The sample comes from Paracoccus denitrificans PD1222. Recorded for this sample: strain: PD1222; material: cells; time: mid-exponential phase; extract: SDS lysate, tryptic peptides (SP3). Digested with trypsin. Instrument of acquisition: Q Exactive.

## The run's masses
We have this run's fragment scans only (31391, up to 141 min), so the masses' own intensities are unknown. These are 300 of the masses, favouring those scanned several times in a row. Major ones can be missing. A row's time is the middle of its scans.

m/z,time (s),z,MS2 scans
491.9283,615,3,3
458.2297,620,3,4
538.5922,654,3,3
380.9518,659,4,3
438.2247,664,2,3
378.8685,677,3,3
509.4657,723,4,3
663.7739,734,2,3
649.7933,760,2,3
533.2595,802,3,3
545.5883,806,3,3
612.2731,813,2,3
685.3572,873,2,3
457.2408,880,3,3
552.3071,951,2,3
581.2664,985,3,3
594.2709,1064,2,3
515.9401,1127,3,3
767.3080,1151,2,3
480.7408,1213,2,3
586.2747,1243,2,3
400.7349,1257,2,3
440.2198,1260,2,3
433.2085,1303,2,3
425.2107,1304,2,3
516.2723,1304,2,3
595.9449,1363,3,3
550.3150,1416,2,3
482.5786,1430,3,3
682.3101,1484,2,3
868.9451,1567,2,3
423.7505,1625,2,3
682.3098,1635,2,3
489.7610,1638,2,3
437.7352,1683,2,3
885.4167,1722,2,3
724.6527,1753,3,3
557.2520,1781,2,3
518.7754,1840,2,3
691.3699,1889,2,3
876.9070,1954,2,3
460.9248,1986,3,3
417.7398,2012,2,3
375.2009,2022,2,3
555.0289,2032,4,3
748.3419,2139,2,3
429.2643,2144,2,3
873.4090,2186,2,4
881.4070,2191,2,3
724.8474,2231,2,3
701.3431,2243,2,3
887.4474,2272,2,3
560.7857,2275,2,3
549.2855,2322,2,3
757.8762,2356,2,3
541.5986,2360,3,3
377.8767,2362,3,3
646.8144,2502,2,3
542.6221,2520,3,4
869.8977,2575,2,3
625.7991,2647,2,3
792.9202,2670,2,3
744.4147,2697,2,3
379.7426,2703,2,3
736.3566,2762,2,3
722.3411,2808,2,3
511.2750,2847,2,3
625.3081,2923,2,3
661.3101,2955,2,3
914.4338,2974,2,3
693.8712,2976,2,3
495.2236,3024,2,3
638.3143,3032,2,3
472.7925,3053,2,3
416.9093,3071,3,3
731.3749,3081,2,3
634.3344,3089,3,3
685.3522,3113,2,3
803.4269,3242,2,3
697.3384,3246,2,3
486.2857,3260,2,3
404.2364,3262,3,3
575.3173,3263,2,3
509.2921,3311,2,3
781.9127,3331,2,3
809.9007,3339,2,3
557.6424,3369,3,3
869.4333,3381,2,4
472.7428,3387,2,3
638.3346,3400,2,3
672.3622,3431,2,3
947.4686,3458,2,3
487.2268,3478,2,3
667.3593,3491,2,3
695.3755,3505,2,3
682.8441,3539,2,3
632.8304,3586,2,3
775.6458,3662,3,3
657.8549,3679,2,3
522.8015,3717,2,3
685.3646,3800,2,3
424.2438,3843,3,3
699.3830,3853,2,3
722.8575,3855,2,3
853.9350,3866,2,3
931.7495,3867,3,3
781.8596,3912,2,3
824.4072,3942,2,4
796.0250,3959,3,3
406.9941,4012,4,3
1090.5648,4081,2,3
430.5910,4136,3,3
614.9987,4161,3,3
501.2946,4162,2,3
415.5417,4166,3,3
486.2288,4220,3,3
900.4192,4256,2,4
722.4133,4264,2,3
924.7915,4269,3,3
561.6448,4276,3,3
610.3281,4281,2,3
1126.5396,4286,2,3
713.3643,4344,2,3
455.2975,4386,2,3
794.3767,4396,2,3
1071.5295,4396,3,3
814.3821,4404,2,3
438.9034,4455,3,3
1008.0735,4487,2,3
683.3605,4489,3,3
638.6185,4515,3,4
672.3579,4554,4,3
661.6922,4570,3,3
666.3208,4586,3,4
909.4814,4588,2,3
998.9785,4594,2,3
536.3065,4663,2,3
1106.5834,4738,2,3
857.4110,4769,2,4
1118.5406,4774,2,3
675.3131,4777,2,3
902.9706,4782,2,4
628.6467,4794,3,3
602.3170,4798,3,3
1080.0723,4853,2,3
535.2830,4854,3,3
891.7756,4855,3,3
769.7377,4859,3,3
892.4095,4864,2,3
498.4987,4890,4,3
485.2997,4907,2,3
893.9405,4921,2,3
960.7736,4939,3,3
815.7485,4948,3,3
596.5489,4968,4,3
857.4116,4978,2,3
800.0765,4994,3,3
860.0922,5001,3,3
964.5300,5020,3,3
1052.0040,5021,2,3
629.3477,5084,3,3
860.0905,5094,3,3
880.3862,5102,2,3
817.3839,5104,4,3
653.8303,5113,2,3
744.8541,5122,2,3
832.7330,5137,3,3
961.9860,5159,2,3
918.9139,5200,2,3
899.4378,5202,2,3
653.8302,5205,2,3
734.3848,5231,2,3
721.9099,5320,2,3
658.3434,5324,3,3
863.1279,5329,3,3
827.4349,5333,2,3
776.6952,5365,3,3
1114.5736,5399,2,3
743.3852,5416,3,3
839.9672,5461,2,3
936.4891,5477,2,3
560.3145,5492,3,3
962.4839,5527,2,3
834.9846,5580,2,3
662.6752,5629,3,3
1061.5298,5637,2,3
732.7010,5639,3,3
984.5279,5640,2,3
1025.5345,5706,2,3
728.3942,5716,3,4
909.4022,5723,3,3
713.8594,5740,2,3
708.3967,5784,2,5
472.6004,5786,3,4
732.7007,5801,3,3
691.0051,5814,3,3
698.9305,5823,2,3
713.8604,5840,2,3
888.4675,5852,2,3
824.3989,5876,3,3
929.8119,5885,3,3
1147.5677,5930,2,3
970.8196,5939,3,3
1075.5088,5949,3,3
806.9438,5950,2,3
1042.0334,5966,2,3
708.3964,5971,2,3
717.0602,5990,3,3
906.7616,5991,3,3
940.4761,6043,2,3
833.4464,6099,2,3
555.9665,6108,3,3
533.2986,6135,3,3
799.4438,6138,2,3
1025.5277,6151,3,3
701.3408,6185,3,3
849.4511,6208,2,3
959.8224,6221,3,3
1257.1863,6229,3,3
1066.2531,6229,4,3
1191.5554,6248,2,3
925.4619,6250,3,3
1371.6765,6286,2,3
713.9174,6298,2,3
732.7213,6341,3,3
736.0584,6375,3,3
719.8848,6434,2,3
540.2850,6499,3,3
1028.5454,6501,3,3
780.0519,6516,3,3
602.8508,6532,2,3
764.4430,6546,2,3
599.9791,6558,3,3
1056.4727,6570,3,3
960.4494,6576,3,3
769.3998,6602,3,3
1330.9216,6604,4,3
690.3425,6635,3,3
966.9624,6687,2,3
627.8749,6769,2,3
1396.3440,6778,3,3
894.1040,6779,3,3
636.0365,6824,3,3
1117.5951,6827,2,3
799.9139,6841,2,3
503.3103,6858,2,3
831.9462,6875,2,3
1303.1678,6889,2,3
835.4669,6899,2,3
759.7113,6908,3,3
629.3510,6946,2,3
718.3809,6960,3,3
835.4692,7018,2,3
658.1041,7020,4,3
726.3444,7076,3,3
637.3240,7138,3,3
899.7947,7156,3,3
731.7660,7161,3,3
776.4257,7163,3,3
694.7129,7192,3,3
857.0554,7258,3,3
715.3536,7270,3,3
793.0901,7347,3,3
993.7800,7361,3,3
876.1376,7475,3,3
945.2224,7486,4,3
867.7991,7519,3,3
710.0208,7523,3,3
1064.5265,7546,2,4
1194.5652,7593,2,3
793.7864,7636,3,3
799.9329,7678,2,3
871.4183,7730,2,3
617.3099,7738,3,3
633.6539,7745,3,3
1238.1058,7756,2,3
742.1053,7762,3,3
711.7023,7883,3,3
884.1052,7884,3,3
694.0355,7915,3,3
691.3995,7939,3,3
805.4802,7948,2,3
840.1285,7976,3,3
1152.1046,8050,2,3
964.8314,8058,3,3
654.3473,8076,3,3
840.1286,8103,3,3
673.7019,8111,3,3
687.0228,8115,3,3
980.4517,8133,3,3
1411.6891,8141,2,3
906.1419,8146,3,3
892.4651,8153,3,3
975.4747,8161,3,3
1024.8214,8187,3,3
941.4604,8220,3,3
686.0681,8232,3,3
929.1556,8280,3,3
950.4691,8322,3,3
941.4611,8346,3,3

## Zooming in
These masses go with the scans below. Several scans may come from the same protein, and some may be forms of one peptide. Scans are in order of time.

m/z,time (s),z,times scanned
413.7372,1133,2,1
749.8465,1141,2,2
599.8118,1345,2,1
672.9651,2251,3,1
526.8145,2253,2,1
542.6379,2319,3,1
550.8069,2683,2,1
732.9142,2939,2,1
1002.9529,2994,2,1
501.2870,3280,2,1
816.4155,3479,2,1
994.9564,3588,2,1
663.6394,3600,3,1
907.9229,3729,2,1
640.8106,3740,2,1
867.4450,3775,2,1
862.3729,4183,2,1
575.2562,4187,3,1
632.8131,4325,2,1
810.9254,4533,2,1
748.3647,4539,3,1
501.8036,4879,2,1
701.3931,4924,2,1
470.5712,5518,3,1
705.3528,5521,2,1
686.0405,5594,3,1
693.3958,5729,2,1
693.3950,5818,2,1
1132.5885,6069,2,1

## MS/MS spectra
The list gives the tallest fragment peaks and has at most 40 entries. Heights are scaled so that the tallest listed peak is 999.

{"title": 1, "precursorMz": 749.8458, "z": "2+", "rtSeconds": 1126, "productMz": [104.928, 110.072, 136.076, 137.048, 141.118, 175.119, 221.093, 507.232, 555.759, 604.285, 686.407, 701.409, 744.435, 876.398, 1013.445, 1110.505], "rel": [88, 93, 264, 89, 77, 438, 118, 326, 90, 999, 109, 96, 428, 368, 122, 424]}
Assignment: YGAPPHGGC[Carbamidomethyl]AAGIDR
Probability correct: 0.90
Peak annotations:
- y1, 175.119
- y9, 876.398
- y10^2, 507.232
- y11, 1110.505
- y11^2, 555.759
- y12^2, 604.285
- b2, 221.093
- imm. H, 110.072
- imm. Y, 136.076

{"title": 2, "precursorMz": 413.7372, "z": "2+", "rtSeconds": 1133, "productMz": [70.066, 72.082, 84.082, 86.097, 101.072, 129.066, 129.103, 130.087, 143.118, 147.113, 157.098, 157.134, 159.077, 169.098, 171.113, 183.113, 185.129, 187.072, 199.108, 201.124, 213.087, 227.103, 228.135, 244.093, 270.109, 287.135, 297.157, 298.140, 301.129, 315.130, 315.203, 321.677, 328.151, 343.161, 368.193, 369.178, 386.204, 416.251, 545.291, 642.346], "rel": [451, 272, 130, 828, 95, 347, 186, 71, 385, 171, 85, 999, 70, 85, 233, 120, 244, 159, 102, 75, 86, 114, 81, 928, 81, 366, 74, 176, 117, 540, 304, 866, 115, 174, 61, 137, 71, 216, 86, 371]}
Assignment: ALPETPAK
Probability correct: 0.99
Peak annotations:
- y1, 147.113
- y3, 315.203
- y4, 416.251
- y5, 545.291
- y6, 642.346
- y6^2, 321.677
- b2, 185.129
- y1-18, 129.103
- y1-17, 130.087
- y2-17, 201.124
- a2, 157.134
- int. PA, 169.098
- int. TP-28, 171.113
- int. TP, 199.108
- int. PE, 227.103
- int. PET, 328.151
- imm. P, 70.066
- imm. K-17, 84.082
- imm. L/I, 86.097

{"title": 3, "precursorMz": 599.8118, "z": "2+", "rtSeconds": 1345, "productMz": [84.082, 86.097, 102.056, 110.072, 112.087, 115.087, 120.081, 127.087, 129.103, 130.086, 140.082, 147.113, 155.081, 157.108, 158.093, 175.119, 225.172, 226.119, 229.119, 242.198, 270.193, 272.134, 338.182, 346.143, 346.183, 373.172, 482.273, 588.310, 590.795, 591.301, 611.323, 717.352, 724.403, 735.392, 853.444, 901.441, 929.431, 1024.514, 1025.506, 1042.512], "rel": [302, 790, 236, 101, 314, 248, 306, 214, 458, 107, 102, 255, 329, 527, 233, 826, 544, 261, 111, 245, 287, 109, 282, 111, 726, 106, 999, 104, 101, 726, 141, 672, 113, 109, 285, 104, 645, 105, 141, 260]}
Assignment: RIPDEIEGNR
Probability correct: 0.99
Peak annotations:
- y1, 175.119
- y3, 346.183
- y5, 588.310
- y6, 717.352
- y8, 929.431
- y9, 1042.512
- b2, 270.193
- b4, 482.273
- b5, 611.323
- b6, 724.403
- b7, 853.444
- b9, 1024.514
- y1-18, 157.108
- y1-17, 158.093
- y2-17, 272.134
- y9-17, 1025.506
- a2, 242.198
- parent-17^2, 591.301
- imm. L/I, 86.097
- imm. E, 102.056
- imm. R-17, 112.087

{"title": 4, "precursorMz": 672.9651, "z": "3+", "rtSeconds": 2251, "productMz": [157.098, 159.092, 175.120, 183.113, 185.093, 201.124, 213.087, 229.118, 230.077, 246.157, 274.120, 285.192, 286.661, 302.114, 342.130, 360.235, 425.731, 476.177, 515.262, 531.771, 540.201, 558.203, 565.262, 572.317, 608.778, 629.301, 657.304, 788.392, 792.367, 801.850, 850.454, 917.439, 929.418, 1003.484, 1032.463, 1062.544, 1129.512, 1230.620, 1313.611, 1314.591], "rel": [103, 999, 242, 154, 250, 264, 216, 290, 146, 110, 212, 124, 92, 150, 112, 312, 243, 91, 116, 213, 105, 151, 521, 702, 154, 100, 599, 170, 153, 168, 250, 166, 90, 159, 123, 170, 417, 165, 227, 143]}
Assignment: IDWSSDPSPDETDPDGKR
Probability correct: 0.99
Peak annotations:
- y1, 175.120
- y3, 360.235
- y5, 572.317
- y5^2, 286.661
- y7, 788.392
- y8, 917.439
- y9, 1032.463
- y10, 1129.512
- y10^2, 565.262
- y11^2, 608.778
- y12, 1313.611
- y12^2, 657.304
- y15^2, 801.850
- b2, 229.118
- a2, 201.124
- int. PS-28, 157.098
- int. PS, 185.093
- int. DP, 213.087
- int. WS, 274.120
- int. DW, 302.114
- int. PDE, 342.130
- int. DWSS, 476.177
- int. PDETD, 558.203
- imm. W, 159.092

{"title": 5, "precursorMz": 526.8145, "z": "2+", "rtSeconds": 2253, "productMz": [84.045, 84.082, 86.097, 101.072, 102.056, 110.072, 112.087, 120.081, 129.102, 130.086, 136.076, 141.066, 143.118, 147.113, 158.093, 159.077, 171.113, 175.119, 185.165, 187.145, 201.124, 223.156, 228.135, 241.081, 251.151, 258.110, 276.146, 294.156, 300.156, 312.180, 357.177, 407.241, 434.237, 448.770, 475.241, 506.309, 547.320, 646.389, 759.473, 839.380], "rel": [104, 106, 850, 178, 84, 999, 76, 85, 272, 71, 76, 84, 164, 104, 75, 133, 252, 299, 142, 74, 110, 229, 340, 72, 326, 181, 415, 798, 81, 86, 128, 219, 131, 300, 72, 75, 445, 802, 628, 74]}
Assignment: GVHLVLSTAR
Probability correct: 0.99
Peak annotations:
- y1, 175.119
- y4, 434.237
- y5, 547.320
- y6, 646.389
- y7, 759.473
- y8^2, 448.770
- b3, 294.156
- b4, 407.241
- b5, 506.309
- y1-17, 158.093
- b3-18, 276.146
- a2, 129.102
- int. LS, 201.124
- int. HL-28, 223.156
- int. HL, 251.151
- imm. L/I, 86.097
- imm. H, 110.072
- imm. R-17, 112.087

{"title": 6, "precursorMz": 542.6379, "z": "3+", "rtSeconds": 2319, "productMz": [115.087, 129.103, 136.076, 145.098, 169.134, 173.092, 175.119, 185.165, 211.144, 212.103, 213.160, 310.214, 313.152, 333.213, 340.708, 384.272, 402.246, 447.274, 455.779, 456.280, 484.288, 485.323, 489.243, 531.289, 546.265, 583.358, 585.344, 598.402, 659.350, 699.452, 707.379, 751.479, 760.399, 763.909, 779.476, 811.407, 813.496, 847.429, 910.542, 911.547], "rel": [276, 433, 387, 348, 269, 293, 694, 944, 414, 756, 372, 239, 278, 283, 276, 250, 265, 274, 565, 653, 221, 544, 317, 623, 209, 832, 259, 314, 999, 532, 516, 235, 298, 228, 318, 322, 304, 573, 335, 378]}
Assignment: VIDRVPVSTQENLR
Probability correct: 0.99
Peak annotations:
- y1, 175.119
- y3, 402.246
- y4, 531.289
- y5, 659.350
- y6, 760.399
- y7, 847.429
- y12^2, 707.379
- y13^2, 763.909
- b2, 213.160
- b4, 484.288
- b5, 583.358
- b6^2, 340.708
- b7, 779.476
- a2, 185.165
- a7, 751.479

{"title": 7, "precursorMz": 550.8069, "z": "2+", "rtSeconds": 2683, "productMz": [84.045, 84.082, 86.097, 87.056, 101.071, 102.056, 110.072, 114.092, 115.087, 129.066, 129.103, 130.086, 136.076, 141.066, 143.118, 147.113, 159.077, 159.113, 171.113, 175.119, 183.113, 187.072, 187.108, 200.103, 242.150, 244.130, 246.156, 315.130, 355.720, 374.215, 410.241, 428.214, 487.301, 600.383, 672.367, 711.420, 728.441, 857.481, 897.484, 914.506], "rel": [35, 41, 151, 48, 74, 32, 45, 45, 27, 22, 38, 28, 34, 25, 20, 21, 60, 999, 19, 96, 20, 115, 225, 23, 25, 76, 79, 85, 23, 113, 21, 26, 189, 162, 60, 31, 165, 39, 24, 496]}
Assignment: SVGEQLLQAR
Probability correct: 0.99
Peak annotations:
- y1, 175.119
- y2, 246.156
- y3, 374.215
- y4, 487.301
- y5, 600.383
- y6, 728.441
- y7, 857.481
- y8, 914.506
- b2, 187.108
- b3, 244.130
- y6-17, 711.420
- y8-17, 897.484
- a2, 159.113
- int. GE-28, 159.077
- int. GE, 187.072
- int. QA, 200.103
- int. QL, 242.150
- int. GEQ, 315.130
- int. GEQL, 428.214
- imm. E-18, 84.045
- imm. L/I, 86.097
- imm. Q, 101.071
- imm. E, 102.056

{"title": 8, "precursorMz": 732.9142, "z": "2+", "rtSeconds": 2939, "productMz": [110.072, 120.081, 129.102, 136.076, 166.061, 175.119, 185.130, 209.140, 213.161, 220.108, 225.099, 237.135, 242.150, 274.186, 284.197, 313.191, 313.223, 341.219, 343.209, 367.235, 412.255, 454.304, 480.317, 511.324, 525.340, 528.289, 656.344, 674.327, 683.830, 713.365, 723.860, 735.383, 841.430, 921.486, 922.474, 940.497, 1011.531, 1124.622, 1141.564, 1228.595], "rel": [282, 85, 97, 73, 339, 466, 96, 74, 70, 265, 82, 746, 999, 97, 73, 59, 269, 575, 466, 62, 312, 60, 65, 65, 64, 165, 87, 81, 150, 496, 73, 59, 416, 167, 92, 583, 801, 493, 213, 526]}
Assignment: GALVIAVQGQGQPAR
Probability correct: 0.90
Peak annotations:
- y1, 175.119
- y3, 343.209
- y5, 528.289
- y6, 656.344
- y7, 713.365
- y8, 841.430
- y9, 940.497
- y10, 1011.531
- y11, 1124.622
- b3, 242.150
- b4, 341.219
- b5, 454.304
- b6, 525.340
- a4, 313.223
- int. AL, 185.130
- int. LV, 213.161
- int. ALV, 284.197
- int. IAVQ, 412.255

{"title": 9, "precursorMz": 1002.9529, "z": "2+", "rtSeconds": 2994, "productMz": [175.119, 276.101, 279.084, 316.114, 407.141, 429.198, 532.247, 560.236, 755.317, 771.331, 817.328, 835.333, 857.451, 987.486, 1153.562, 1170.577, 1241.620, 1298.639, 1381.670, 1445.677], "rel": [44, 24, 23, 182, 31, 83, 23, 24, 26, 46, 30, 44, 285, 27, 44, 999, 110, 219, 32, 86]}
Assignment: AEDLMM[Oxidation]GAPSEPTNEQLR
Probability correct: 0.90
Peak annotations:
- y1, 175.119
- y7, 857.451
- y10, 1170.577
- y11, 1241.620
- y12, 1298.639
- y13, 1445.677
- b3, 316.114
- b4, 429.198
- b5, 560.236
- b8, 835.333
- y10-17, 1153.562
- y13-64, 1381.670
- b8-64, 771.331
- b8-18, 817.328
- a5, 532.247
- int. M[Oxidation]GA, 276.101
- int. MM[Oxidation], 279.084
- int. MM[Oxidation]GA, 407.141

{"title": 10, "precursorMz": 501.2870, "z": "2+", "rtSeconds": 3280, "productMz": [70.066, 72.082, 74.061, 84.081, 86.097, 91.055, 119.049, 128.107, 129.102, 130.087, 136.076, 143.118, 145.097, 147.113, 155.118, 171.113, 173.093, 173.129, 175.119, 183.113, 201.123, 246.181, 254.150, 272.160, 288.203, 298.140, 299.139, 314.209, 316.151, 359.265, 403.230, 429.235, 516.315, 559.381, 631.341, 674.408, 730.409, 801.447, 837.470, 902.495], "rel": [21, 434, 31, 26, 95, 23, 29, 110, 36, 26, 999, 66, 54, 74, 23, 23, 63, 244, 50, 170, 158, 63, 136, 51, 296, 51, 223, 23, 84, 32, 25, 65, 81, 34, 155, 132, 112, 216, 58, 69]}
Assignment: VTAVDIDLR
Probability correct: 0.99
Peak annotations:
- y1, 175.119
- y2, 288.203
- y3, 403.230
- y4, 516.315
- y5, 631.341
- y6, 730.409
- y7, 801.447
- y8, 902.495
- b2, 201.123
- b3, 272.160
- b2-18, 183.113
- b3-18, 254.150
- a2, 173.129
- int. AV-28, 143.118
- int. TA-28, 145.097
- int. AV, 171.113
- int. TA, 173.093
- imm. V, 72.082
- imm. T, 74.061
- imm. L/I, 86.097
Likely interfering peptide: YYDSLLVK, 2+, precursor 500.77. Ions: y1 147.113, y2 246.181, y3 359.265, y5 559.381, y6 674.408, y7 837.470

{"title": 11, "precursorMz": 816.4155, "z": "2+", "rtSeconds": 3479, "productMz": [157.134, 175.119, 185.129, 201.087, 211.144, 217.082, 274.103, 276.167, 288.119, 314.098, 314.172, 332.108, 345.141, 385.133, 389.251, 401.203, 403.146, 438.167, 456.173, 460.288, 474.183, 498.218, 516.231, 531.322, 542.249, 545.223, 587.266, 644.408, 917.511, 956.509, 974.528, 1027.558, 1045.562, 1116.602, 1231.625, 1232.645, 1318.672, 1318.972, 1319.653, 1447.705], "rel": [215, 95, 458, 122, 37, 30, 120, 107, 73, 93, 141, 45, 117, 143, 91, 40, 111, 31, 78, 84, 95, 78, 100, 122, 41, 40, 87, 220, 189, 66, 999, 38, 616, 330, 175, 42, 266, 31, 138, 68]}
Assignment: LAESDAAGTGDIAALTR
Probability correct: 0.99
Peak annotations:
- y1, 175.119
- y2, 276.167
- y3, 389.251
- y4, 460.288
- y5, 531.322
- y6, 644.408
- y9, 917.511
- y10, 974.528
- y11, 1045.562
- y12, 1116.602
- y13, 1231.625
- y14, 1318.672
- y15, 1447.705
- b2, 185.129
- b3, 314.172
- b4, 401.203
- b5, 516.231
- b6, 587.266
- y10-18, 956.509
- y11-18, 1027.558
- b5-18, 498.218
- a2, 157.134
- int. AE, 201.087
- int. ES, 217.082
- int. SDA, 274.103
- int. AES, 288.119
- int. ESD-18, 314.098
- int. ESD, 332.108
- int. SDAA, 345.141
- int. AESD, 403.146

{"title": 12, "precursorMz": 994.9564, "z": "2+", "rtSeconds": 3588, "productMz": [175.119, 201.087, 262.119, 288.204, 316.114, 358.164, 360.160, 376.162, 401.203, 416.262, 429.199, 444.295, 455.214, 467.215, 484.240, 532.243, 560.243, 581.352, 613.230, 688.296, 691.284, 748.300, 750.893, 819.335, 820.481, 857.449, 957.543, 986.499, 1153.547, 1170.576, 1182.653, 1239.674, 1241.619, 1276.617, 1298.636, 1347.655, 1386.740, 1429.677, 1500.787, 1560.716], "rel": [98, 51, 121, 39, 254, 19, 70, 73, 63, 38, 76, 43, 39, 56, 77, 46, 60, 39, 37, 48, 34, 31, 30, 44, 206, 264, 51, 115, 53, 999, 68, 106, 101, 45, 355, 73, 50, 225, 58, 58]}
Against scan 9, the neutral mass is about 15.99 Da lighter. The peaks in common include that scan's b3, b4, b5, y1, y7, y10, y11 and y12. Shifted by that mass: scan 9's b8 to 819.335, y13 to 1429.677.
Assignment: AEDLMMGAPSEPTNEQLR
Probability correct: 0.99
Peak annotations:
- y1, 175.119
- y2, 288.204
- y3, 416.262
- y7, 857.449
- y8, 986.499
- y10, 1170.576
- y11, 1241.619
- y12, 1298.636
- y13, 1429.677
- y14, 1560.716
- b2, 201.087
- b3, 316.114
- b4, 429.199
- b5, 560.243
- b6, 691.284
- b7, 748.300
- b8, 819.335
- y10-17, 1153.547
- a4, 401.203
- a5, 532.243
- int. EDL, 358.164
- int. DLM, 360.160

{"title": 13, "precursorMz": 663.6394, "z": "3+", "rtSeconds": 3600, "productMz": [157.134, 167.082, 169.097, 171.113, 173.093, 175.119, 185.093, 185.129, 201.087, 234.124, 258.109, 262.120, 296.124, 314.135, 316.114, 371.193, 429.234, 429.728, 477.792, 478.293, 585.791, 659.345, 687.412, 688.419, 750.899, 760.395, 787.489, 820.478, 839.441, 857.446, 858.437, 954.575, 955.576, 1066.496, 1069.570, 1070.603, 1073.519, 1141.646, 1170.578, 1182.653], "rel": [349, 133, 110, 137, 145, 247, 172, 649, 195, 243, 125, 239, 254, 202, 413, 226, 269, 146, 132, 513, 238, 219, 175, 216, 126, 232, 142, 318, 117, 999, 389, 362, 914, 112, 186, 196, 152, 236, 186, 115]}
The same neutral mass as scan 12, in a different charge state and at about the same time. Recurring here: scan 12's b2, b3, y1, y7 and y10.
Assignment: AEDLMMGAPSEPTNEQLR
Probability correct: 0.90
Peak annotations:
- y1, 175.119
- y5, 659.345
- y6, 760.395
- y7, 857.446
- y9, 1073.519
- y10, 1170.578
- y10^2, 585.791
- b2, 201.087
- b3, 316.114
- y7-18, 839.441
- a2, 173.093
- int. PSE-18, 296.124
- int. PSE, 314.135
- int. EQL, 371.193

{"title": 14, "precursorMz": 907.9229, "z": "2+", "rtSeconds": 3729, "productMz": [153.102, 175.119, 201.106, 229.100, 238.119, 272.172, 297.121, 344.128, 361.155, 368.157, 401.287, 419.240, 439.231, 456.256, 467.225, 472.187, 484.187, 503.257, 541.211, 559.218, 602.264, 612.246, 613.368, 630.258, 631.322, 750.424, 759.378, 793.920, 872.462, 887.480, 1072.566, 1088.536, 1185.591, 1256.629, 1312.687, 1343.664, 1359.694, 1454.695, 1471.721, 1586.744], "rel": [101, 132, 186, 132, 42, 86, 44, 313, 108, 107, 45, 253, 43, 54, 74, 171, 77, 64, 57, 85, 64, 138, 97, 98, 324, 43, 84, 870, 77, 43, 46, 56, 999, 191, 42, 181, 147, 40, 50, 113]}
Assignment: PMDQSAPSELQPDFPR
Probability correct: 0.99
Peak annotations:
- y1, 175.119
- y2, 272.172
- y3, 419.240
- y5, 631.322
- y6, 759.378
- y7, 872.462
- y9, 1088.536
- y10, 1185.591
- y11, 1256.629
- y12, 1343.664
- y13, 1471.721
- y14, 1586.744
- b2, 229.100
- b3, 344.128
- b4, 472.187
- b5, 559.218
- b6, 630.258
- y13-17, 1454.695
- b5-18, 541.211
- b6-18, 612.246
- a2, 201.106
- a6, 602.264

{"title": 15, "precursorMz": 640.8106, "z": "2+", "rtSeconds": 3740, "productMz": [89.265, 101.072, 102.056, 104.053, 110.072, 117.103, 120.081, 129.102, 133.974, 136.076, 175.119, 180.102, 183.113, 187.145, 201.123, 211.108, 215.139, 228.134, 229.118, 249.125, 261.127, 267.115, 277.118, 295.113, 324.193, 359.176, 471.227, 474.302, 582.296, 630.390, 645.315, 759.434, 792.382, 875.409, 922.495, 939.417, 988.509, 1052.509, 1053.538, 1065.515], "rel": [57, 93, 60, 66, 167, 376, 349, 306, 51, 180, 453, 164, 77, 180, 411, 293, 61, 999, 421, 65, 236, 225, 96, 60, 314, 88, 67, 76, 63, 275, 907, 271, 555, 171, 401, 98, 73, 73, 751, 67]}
Assignment: EVIM[Oxidation]FPMNQR
Probability correct: 0.99
Peak annotations:
- y1, 175.119
- y5, 645.315
- y6, 792.382
- y7, 939.417
- y8, 1052.509
- b2, 229.118
- y8-64, 988.509
- b2-18, 211.108
- b3-18, 324.193
- b4-18, 471.227
- a1, 102.056
- a2, 201.123
- int. IM[Oxidation], 261.127
- int. M[Oxidation]F-28, 267.115
- int. M[Oxidation]F, 295.113
- imm. Q, 101.072
- imm. M, 104.053
- imm. F, 120.081
Likely interfering peptide: VQMYEGVVISR, 2+, precursor 640.84. Ions: b2 228.134, b3 359.176, y4 474.302, y6 630.390, y7 759.434, y8 922.495, y9 1053.538

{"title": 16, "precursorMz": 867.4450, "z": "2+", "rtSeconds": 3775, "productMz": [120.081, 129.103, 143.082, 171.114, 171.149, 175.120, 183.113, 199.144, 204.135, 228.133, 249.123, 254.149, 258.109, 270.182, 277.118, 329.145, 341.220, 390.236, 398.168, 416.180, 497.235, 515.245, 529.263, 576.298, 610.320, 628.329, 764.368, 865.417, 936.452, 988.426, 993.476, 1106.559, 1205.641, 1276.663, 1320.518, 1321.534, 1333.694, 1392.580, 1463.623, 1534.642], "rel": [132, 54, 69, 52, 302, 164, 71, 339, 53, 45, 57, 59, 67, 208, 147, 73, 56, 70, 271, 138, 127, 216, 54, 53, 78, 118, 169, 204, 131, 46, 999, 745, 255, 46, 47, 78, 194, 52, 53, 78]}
Assignment: ISAEGAVIGATGFQQER
Probability correct: 0.99
Peak annotations:
- y1, 175.120
- y6, 764.368
- y7, 865.417
- y8, 936.452
- y9, 993.476
- y9^2, 497.235
- y10, 1106.559
- y11, 1205.641
- y12, 1276.663
- y13, 1333.694
- b6, 529.263
- b7, 628.329
- b2-18, 183.113
- b3-18, 254.149
- b7-18, 610.320
- int. AV, 171.114
- int. GAV, 228.133
- int. QE, 258.109
- int. VIG, 270.182
- int. AEGA, 329.145
- int. GAVI, 341.220
- imm. F, 120.081

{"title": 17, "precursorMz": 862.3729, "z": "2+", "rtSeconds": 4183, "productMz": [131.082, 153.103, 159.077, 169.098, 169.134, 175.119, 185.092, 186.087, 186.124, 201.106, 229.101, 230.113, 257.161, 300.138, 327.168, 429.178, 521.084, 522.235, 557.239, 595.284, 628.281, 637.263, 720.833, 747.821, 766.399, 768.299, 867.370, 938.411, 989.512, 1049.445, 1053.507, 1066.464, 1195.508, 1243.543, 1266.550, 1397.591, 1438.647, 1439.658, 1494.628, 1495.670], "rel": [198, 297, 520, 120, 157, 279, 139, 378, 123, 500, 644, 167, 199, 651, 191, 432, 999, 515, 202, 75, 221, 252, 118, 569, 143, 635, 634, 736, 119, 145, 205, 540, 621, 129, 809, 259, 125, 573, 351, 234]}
Assignment: SAAPMAEQAVMDSMER
Probability correct: 0.99
Peak annotations:
- y1, 175.119
- y4, 522.235
- y5, 637.263
- y6, 768.299
- y7, 867.370
- y8, 938.411
- y9, 1066.464
- y10, 1195.508
- y11, 1266.550
- y12, 1397.591
- y13, 1494.628
- y13^2, 747.821
- b2, 159.077
- b3, 230.113
- b4, 327.168
- y9-17, 1049.445
- a2, 131.082
- int. AP, 169.098
- int. PM-28, 201.106
- int. PM, 229.101
- int. APM, 300.138
- int. PMAE, 429.178
- int. PMAEQ, 557.239
- int. PMAEQA, 628.281

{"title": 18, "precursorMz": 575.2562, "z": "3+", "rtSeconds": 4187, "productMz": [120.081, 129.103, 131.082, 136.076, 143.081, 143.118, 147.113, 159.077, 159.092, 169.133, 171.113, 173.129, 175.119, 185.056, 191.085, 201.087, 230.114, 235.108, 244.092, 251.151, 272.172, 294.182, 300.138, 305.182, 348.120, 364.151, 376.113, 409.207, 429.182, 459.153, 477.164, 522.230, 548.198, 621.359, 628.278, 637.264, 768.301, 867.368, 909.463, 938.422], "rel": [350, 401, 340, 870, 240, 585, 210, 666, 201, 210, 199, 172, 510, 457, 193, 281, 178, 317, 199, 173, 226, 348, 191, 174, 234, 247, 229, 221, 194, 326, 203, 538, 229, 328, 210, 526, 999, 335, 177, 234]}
Same neutral mass as scan 17, in a different charge state and at about the same time. The peaks in common include that scan's b2, b3, y1, y4, y5, y6, y7 and y8.
Assignment: SAAPMAEQAVMDSMER
Probability correct: 0.99
Peak annotations:
- y1, 175.119
- y4, 522.230
- y5, 637.264
- y6, 768.301
- y7, 867.368
- y8, 938.422
- b2, 159.077
- b3, 230.114
- a2, 131.082
- int. APM, 300.138
- int. PMAE, 429.182
- int. PMAEQA, 628.278

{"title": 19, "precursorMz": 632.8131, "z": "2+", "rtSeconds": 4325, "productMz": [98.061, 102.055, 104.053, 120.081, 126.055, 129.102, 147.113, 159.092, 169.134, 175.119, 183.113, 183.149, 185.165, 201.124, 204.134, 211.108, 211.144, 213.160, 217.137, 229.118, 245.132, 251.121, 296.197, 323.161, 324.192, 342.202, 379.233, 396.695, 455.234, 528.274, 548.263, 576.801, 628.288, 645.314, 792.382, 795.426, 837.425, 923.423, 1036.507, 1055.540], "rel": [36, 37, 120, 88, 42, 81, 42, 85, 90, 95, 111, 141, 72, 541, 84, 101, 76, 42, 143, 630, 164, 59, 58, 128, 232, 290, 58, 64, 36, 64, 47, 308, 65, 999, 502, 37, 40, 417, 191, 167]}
Relative to scan 15, the neutral mass is about 16.00 Da lighter. Recurring here: scan 15's b2, y1, y5 and y6. Moved by the same mass: that scan's y7 to 923.423, y8 to 1036.507.
Assignment: EVIMFPMNQR
Probability correct: 0.99
Peak annotations:
- y1, 175.119
- y4, 548.263
- y5, 645.314
- y5^2, 323.161
- y6, 792.382
- y6^2, 396.695
- y7, 923.423
- y8, 1036.507
- b2, 229.118
- b3, 342.202
- y5-17, 628.288
- b2-18, 211.108
- b3-18, 324.192
- b4-18, 455.234
- a1, 102.055
- a2, 201.124
- int. VI-28, 185.165
- int. VI, 213.160
- int. IM-28, 217.137
- int. IM, 245.132
- imm. M, 104.053
- imm. F, 120.081

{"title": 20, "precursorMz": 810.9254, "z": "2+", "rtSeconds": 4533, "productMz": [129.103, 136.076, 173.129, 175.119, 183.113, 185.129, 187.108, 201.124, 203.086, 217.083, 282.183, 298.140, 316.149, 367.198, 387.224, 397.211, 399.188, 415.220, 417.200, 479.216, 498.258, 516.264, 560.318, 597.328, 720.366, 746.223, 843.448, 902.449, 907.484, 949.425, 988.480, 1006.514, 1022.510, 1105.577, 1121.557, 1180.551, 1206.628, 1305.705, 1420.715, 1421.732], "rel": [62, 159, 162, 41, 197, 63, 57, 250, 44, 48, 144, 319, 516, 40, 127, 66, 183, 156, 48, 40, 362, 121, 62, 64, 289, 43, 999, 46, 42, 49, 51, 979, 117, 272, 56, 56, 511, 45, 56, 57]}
Assignment: VTDVTVYPWGAGVTR
Probability correct: 0.99
Peak annotations:
- y1, 175.119
- y6, 560.318
- y8, 843.448
- y9, 1006.514
- y10, 1105.577
- y11, 1206.628
- y12, 1305.705
- y13, 1420.715
- b2, 201.124
- b3, 316.149
- b4, 415.220
- b5, 516.264
- b2-18, 183.113
- b3-18, 298.140
- b4-18, 397.211
- b5-18, 498.258
- b6-18, 597.328
- a2, 173.129
- a4, 387.224
- int. TD, 217.083
- int. TDVT, 417.200
- imm. Y, 136.076

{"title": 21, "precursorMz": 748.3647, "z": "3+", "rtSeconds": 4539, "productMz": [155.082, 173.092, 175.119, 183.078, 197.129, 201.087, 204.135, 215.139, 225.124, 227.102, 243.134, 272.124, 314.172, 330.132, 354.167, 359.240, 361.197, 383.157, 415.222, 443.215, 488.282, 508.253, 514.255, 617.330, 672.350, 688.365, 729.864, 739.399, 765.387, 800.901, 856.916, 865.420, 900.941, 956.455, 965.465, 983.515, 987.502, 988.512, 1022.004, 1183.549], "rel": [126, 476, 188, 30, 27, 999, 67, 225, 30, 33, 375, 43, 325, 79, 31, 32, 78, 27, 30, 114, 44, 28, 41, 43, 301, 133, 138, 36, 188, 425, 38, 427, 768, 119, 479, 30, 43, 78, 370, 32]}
Assignment: AELEAEAADAGREELAEELAR
Probability correct: 0.99
Peak annotations:
- y1, 175.119
- y3, 359.240
- y4, 488.282
- y5, 617.330
- y6, 688.365
- y12^2, 672.350
- y13^2, 729.864
- y14^2, 765.387
- y15^2, 800.901
- y16^2, 865.420
- y17^2, 900.941
- y18^2, 965.465
- y19^2, 1022.004
- b2, 201.087
- b3, 314.172
- b4, 443.215
- b5, 514.255
- y16-17^2, 856.916
- y18-18^2, 956.455
- b2-18, 183.078
- a2, 173.092
- a4, 415.222
- int. EL-28, 215.139
- int. EL-18, 225.124
- int. EL, 243.134
- int. AEA, 272.124
- int. EAE, 330.132

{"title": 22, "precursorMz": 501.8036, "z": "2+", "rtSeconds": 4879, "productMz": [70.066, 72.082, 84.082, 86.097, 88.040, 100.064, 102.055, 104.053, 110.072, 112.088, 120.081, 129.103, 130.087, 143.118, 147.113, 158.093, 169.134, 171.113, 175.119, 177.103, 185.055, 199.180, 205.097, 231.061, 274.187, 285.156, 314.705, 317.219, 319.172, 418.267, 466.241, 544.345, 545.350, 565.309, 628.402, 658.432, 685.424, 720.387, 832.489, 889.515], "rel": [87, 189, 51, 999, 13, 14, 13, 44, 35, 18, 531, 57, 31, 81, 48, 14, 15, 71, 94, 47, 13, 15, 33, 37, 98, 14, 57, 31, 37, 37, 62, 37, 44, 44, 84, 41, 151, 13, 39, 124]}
Assignment: LGFGPLTGIK
Probability correct: 0.99
Peak annotations:
- y1, 147.113
- y3, 317.219
- y4, 418.267
- y6, 628.402
- y6^2, 314.705
- y7, 685.424
- y8, 832.489
- y9, 889.515
- b2, 171.113
- y1-18, 129.103
- y1-17, 130.087
- a2, 143.118
- int. GF-28, 177.103
- int. GF, 205.097
- imm. P, 70.066
- imm. K-17, 84.082
- imm. L/I, 86.097
- imm. F, 120.081

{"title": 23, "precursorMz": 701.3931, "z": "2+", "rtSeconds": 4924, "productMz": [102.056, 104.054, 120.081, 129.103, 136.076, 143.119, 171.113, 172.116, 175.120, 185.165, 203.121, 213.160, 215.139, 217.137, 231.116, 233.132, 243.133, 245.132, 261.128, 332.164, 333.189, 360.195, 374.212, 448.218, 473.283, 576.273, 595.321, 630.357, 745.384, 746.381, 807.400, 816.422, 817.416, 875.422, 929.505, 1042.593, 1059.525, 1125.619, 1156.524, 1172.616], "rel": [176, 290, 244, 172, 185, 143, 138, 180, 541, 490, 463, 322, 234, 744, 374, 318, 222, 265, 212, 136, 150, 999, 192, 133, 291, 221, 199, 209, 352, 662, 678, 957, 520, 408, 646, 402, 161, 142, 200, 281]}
Assignment: IVM[Oxidation]LLADEVNIR
Probability correct: 0.99
Peak annotations:
- y1, 175.120
- y5, 630.357
- y6, 745.384
- y7, 816.422
- y8, 929.505
- y9, 1042.593
- y10^2, 595.321
- b2, 213.160
- b3, 360.195
- b4, 473.283
- a2, 185.165
- int. M[Oxidation]L-28, 233.132
- int. M[Oxidation]L, 261.128
- int. M[Oxidation]LL, 374.212
- imm. E, 102.056
- imm. M, 104.054
Likely interfering peptide: QELLDQSAETLEGLQDSAR, 3+, precursor 701.68. Ions: y3 333.189, y4 448.218, y5 576.273, y7 746.381, y8 875.422

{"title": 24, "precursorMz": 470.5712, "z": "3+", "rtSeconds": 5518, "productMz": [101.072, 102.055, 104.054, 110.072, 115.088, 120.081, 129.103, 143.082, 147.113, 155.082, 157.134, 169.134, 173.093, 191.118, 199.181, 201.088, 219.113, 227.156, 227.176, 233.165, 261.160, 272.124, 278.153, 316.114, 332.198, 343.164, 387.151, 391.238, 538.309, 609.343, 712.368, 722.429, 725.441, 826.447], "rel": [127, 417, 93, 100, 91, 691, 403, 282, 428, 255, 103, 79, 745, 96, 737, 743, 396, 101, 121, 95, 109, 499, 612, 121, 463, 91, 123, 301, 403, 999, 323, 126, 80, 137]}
Assignment: AEAAEDTIAFLMK
Probability correct: 0.99
Peak annotations:
- y1, 147.113
- y2, 278.153
- y3, 391.238
- y4, 538.309
- y5, 609.343
- y6, 722.429
- b2, 201.088
- b3, 272.124
- b4, 343.164
- y1-18, 129.103
- a2, 173.093
- int. AA-28, 115.088
- int. AA, 143.082
- int. AF-28, 191.118
- int. AF, 219.113
- int. FL-28, 233.165
- int. FL, 261.160
- int. AED, 316.114
- int. IAF, 332.198
- int. AAED, 387.151
- imm. E, 102.055
- imm. M, 104.054
- imm. F, 120.081

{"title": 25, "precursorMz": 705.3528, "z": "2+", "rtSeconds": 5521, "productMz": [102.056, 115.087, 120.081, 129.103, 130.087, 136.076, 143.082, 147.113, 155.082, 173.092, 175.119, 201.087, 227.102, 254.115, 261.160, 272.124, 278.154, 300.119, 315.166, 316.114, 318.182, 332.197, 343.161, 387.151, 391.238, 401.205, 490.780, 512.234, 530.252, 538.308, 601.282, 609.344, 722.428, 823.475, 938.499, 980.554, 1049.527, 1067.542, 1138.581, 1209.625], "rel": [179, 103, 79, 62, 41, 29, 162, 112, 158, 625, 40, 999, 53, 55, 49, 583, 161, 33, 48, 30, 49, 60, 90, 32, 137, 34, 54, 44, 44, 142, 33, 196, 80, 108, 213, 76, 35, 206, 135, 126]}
Same neutral mass as scan 24, at another charge and at about the same time. Recurring here: scan 24's b3, b4, y1, y2, y3, y4, y5 and y6.
Assignment: AEAAEDTIAFLMK
Probability correct: 0.99
Peak annotations:
- y1, 147.113
- y2, 278.154
- y3, 391.238
- y4, 538.308
- y5, 609.344
- y6, 722.428
- y7, 823.475
- y8, 938.499
- y9, 1067.542
- y10, 1138.581
- y11, 1209.625
- b2, 201.087
- b3, 272.124
- b4, 343.161
- y1-18, 129.103
- y1-17, 130.087
- y9-18, 1049.527
- b3-18, 254.115
- a2, 173.092
- a4, 315.166
- int. AA-28, 115.087
- int. AA, 143.082
- int. FL, 261.160
- int. AED, 316.114
- int. IAF, 332.197
- int. AAED, 387.151
- int. DTIA, 401.205
- imm. E, 102.056
- imm. F, 120.081

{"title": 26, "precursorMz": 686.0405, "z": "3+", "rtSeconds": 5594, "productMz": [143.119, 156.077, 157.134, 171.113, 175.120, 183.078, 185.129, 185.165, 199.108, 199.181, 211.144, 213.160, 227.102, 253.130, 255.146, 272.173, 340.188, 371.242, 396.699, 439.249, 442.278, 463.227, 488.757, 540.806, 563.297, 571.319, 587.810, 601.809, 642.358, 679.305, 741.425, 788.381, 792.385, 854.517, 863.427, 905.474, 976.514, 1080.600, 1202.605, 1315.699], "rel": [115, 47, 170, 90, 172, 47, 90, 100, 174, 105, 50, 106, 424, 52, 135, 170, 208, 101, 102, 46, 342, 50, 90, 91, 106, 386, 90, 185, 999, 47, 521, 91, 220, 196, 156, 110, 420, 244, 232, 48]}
Assignment: LPLDSHELAPEIVAEAVPR
Probability correct: 0.99
Peak annotations:
- y1, 175.120
- y2, 272.173
- y3, 371.242
- y4, 442.278
- y5, 571.319
- y6, 642.358
- y7, 741.425
- y8, 854.517
- y10, 1080.600
- y10^2, 540.806
- b2, 211.144
- b4, 439.249
- b7, 792.385
- b7^2, 396.699
- b8, 905.474
- b9, 976.514
- b9^2, 488.757
- b11, 1202.605
- b11^2, 601.809
- b12, 1315.699
- y2-17, 255.146
- int. VA-28, 143.119
- int. LA-28, 157.134
- int. VA, 171.113
- int. LA, 185.129
- int. IV-28, 185.165
- int. PE-28, 199.108
- int. IV, 213.160
- int. PE, 227.102
- int. PEI, 340.188
- int. PLDSHE, 679.305

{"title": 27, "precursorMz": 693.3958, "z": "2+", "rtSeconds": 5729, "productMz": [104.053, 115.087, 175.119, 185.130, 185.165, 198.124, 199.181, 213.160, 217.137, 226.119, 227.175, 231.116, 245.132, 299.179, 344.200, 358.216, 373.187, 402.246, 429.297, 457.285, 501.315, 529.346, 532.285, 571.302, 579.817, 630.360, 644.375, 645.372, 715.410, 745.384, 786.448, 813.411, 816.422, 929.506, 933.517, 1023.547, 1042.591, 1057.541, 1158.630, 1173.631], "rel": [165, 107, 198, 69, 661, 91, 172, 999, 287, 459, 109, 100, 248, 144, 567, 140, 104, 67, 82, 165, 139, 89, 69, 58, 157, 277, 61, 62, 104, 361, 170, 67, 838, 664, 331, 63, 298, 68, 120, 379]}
Compared with scan 23, this peptide measures about 15.99 Da lighter. Recurring here: that scan's b2, y1, y5, y6, y7, y8 and y9. Shifted by that mass: scan 23's b3 to 344.200, b4 to 457.285.
Assignment: IVMLLADEVNIR
Probability correct: 0.99
Peak annotations:
- y1, 175.119
- y3, 402.246
- y4, 501.315
- y5, 630.360
- y6, 745.384
- y7, 816.422
- y8, 929.506
- y9, 1042.591
- y10, 1173.631
- b2, 213.160
- b3, 344.200
- b4, 457.285
- a2, 185.165
- int. LA, 185.130
- int. LL-28, 199.181
- int. ML-28, 217.137
- int. LL, 227.175
- int. VM, 231.116
- int. ML, 245.132
- int. MLL, 358.216
- imm. M, 104.053

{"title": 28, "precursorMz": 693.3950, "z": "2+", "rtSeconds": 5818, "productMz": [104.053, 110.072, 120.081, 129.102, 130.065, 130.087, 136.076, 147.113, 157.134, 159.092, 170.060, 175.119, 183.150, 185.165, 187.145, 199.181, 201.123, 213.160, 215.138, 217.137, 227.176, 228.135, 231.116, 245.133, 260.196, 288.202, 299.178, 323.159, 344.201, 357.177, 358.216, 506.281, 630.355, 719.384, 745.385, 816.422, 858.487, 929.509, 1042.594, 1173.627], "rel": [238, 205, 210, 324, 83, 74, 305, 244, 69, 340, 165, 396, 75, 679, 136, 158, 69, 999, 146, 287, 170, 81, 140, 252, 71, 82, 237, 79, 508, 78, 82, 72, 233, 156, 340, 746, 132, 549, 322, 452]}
Same precursor as scan 27. The peaks in common include that scan's b3, y1, y5, y6, y7, y8, y9 and y10.
Assignment: IVMLLADEVNIR
Probability correct: 0.99
Peak annotations:
- y1, 175.119
- y2, 288.202
- y5, 630.355
- y6, 745.385
- y7, 816.422
- y8, 929.509
- y9, 1042.594
- y10, 1173.627
- b2, 213.160
- b3, 344.201
- a2, 185.165
- int. LL-28, 199.181
- int. ML-28, 217.137
- int. LL, 227.176
- int. NI, 228.135
- int. VM, 231.116
- int. ML, 245.133
- int. MLL, 358.216
- imm. M, 104.053

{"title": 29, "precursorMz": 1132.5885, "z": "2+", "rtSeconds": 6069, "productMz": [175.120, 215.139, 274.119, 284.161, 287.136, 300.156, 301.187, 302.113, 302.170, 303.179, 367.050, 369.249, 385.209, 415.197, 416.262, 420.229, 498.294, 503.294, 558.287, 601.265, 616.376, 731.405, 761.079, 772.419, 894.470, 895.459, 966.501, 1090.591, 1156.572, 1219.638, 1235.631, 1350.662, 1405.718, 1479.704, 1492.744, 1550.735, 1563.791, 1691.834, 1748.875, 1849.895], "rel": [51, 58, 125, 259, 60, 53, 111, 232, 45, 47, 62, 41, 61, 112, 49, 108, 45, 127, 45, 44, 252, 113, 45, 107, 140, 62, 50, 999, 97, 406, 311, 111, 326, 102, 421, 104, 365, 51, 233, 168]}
Assignment: ITSLTGQASWEPVYDLSLQR
Probability correct: 0.90
Peak annotations:
- y1, 175.120
- y2, 303.179
- y3, 416.262
- y4, 503.294
- y5, 616.376
- y6, 731.405
- y7, 894.470
- y9, 1090.591
- y10, 1219.638
- y11, 1405.718
- y12, 1492.744
- y13, 1563.791
- y14, 1691.834
- y15, 1748.875
- y16, 1849.895
- b2, 215.139
- b3, 302.170
- b8, 772.419
- b3-18, 284.161
- b5-18, 498.294
- b11-18, 1156.572
- int. SW, 274.119
- int. TGQ, 287.136
Likely interfering peptide: DWIADLAEDPATASTTSVC[Carbamidomethyl]LK, 2+, precursor 1132.54. Ions: b2 302.113, b3 415.197, y3 420.229, b5 601.265, y8 895.459, y12 1235.631, y13 1350.662, y14 1479.704, y15 1550.735

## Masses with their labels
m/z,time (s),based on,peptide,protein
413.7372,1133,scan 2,ALPETPAK,Mucoidy inhibitor MuiA family protein (A1B5R6)
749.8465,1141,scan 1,YGAPPHGGC[Carbamidomethyl]AAGIDR,aspS
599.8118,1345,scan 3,RIPDEIEGNR,Mucoidy inhibitor MuiA family protein (A1B5R6)
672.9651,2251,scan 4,IDWSSDPSPDETDPDGKR,Mucoidy inhibitor MuiA family protein (A1B5R6)
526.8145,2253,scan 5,GVHLVLSTAR,Mucoidy inhibitor MuiA family protein (A1B5R6)
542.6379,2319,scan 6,VIDRVPVSTQENLR,Mucoidy inhibitor MuiA family protein (A1B5R6)
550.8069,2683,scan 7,SVGEQLLQAR,Mucoidy inhibitor MuiA family protein (A1B5R6)
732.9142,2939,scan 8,GALVIAVQGQGQPAR,Mucoidy inhibitor MuiA family protein (A1B5R6)
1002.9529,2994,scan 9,AEDLMM[Oxidation]GAPSEPTNEQLR,aspS
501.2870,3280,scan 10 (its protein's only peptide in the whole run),VTAVDIDLR,Activator of Hsp90 ATPase 1 family protein (A1B1C6) (rests on one peptide)
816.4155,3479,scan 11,LAESDAAGTGDIAALTR,Mucoidy inhibitor MuiA family protein (A1B5R6)
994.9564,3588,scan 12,AEDLMMGAPSEPTNEQLR,aspS
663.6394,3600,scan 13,AEDLMMGAPSEPTNEQLR,aspS
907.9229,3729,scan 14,PMDQSAPSELQPDFPR,Mucoidy inhibitor MuiA family protein (A1B5R6)
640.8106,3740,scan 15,EVIM[Oxidation]FPMNQR,aspS
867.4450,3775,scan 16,ISAEGAVIGATGFQQER,Mucoidy inhibitor MuiA family protein (A1B5R6)
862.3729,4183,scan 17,SAAPMAEQAVMDSMER,Mucoidy inhibitor MuiA family protein (A1B5R6)
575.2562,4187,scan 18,SAAPMAEQAVMDSMER,Mucoidy inhibitor MuiA family protein (A1B5R6)
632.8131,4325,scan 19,EVIMFPMNQR,aspS
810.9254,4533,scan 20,VTDVTVYPWGAGVTR,Mucoidy inhibitor MuiA family protein (A1B5R6)
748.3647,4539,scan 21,AELEAEAADAGREELAEELAR,Mucoidy inhibitor MuiA family protein (A1B5R6)
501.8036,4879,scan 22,LGFGPLTGIK,Mucoidy inhibitor MuiA family protein (A1B5R6)
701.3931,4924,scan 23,IVM[Oxidation]LLADEVNIR,aspS
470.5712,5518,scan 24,AEAAEDTIAFLMK,Mucoidy inhibitor MuiA family protein (A1B5R6)
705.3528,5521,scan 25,AEAAEDTIAFLMK,Mucoidy inhibitor MuiA family protein (A1B5R6)
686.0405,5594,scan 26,LPLDSHELAPEIVAEAVPR,Mucoidy inhibitor MuiA family protein (A1B5R6)
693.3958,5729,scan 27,IVMLLADEVNIR,aspS
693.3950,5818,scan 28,IVMLLADEVNIR,aspS
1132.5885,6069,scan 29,ITSLTGQASWEPVYDLSLQR,Mucoidy inhibitor MuiA family protein (A1B5R6)

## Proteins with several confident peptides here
- Scans 1, 9, 12, 13, 15, 19, 23, 27 and 28: 4 peptides of Aspartate--tRNA(Asp/Asn) ligase (aspS, A1B431). These scans cover residues 527-581 of its 591 residues.
- Scans 2, 3, 4, 5, 6, 7, 8, 11, 14, 16, 17, 18, 20, 21, 22, 24, 25, 26 and 29: 17 peptides of Mucoidy inhibitor MuiA family protein (Pden_2776, A1B5R6). These scans cover residues 27-41, 70-94, 126-165, 171-191, 207-221, 224-243, 266-291, 303-318, 361-379, 428-437, 441-450 and 479-510 of its 545 residues.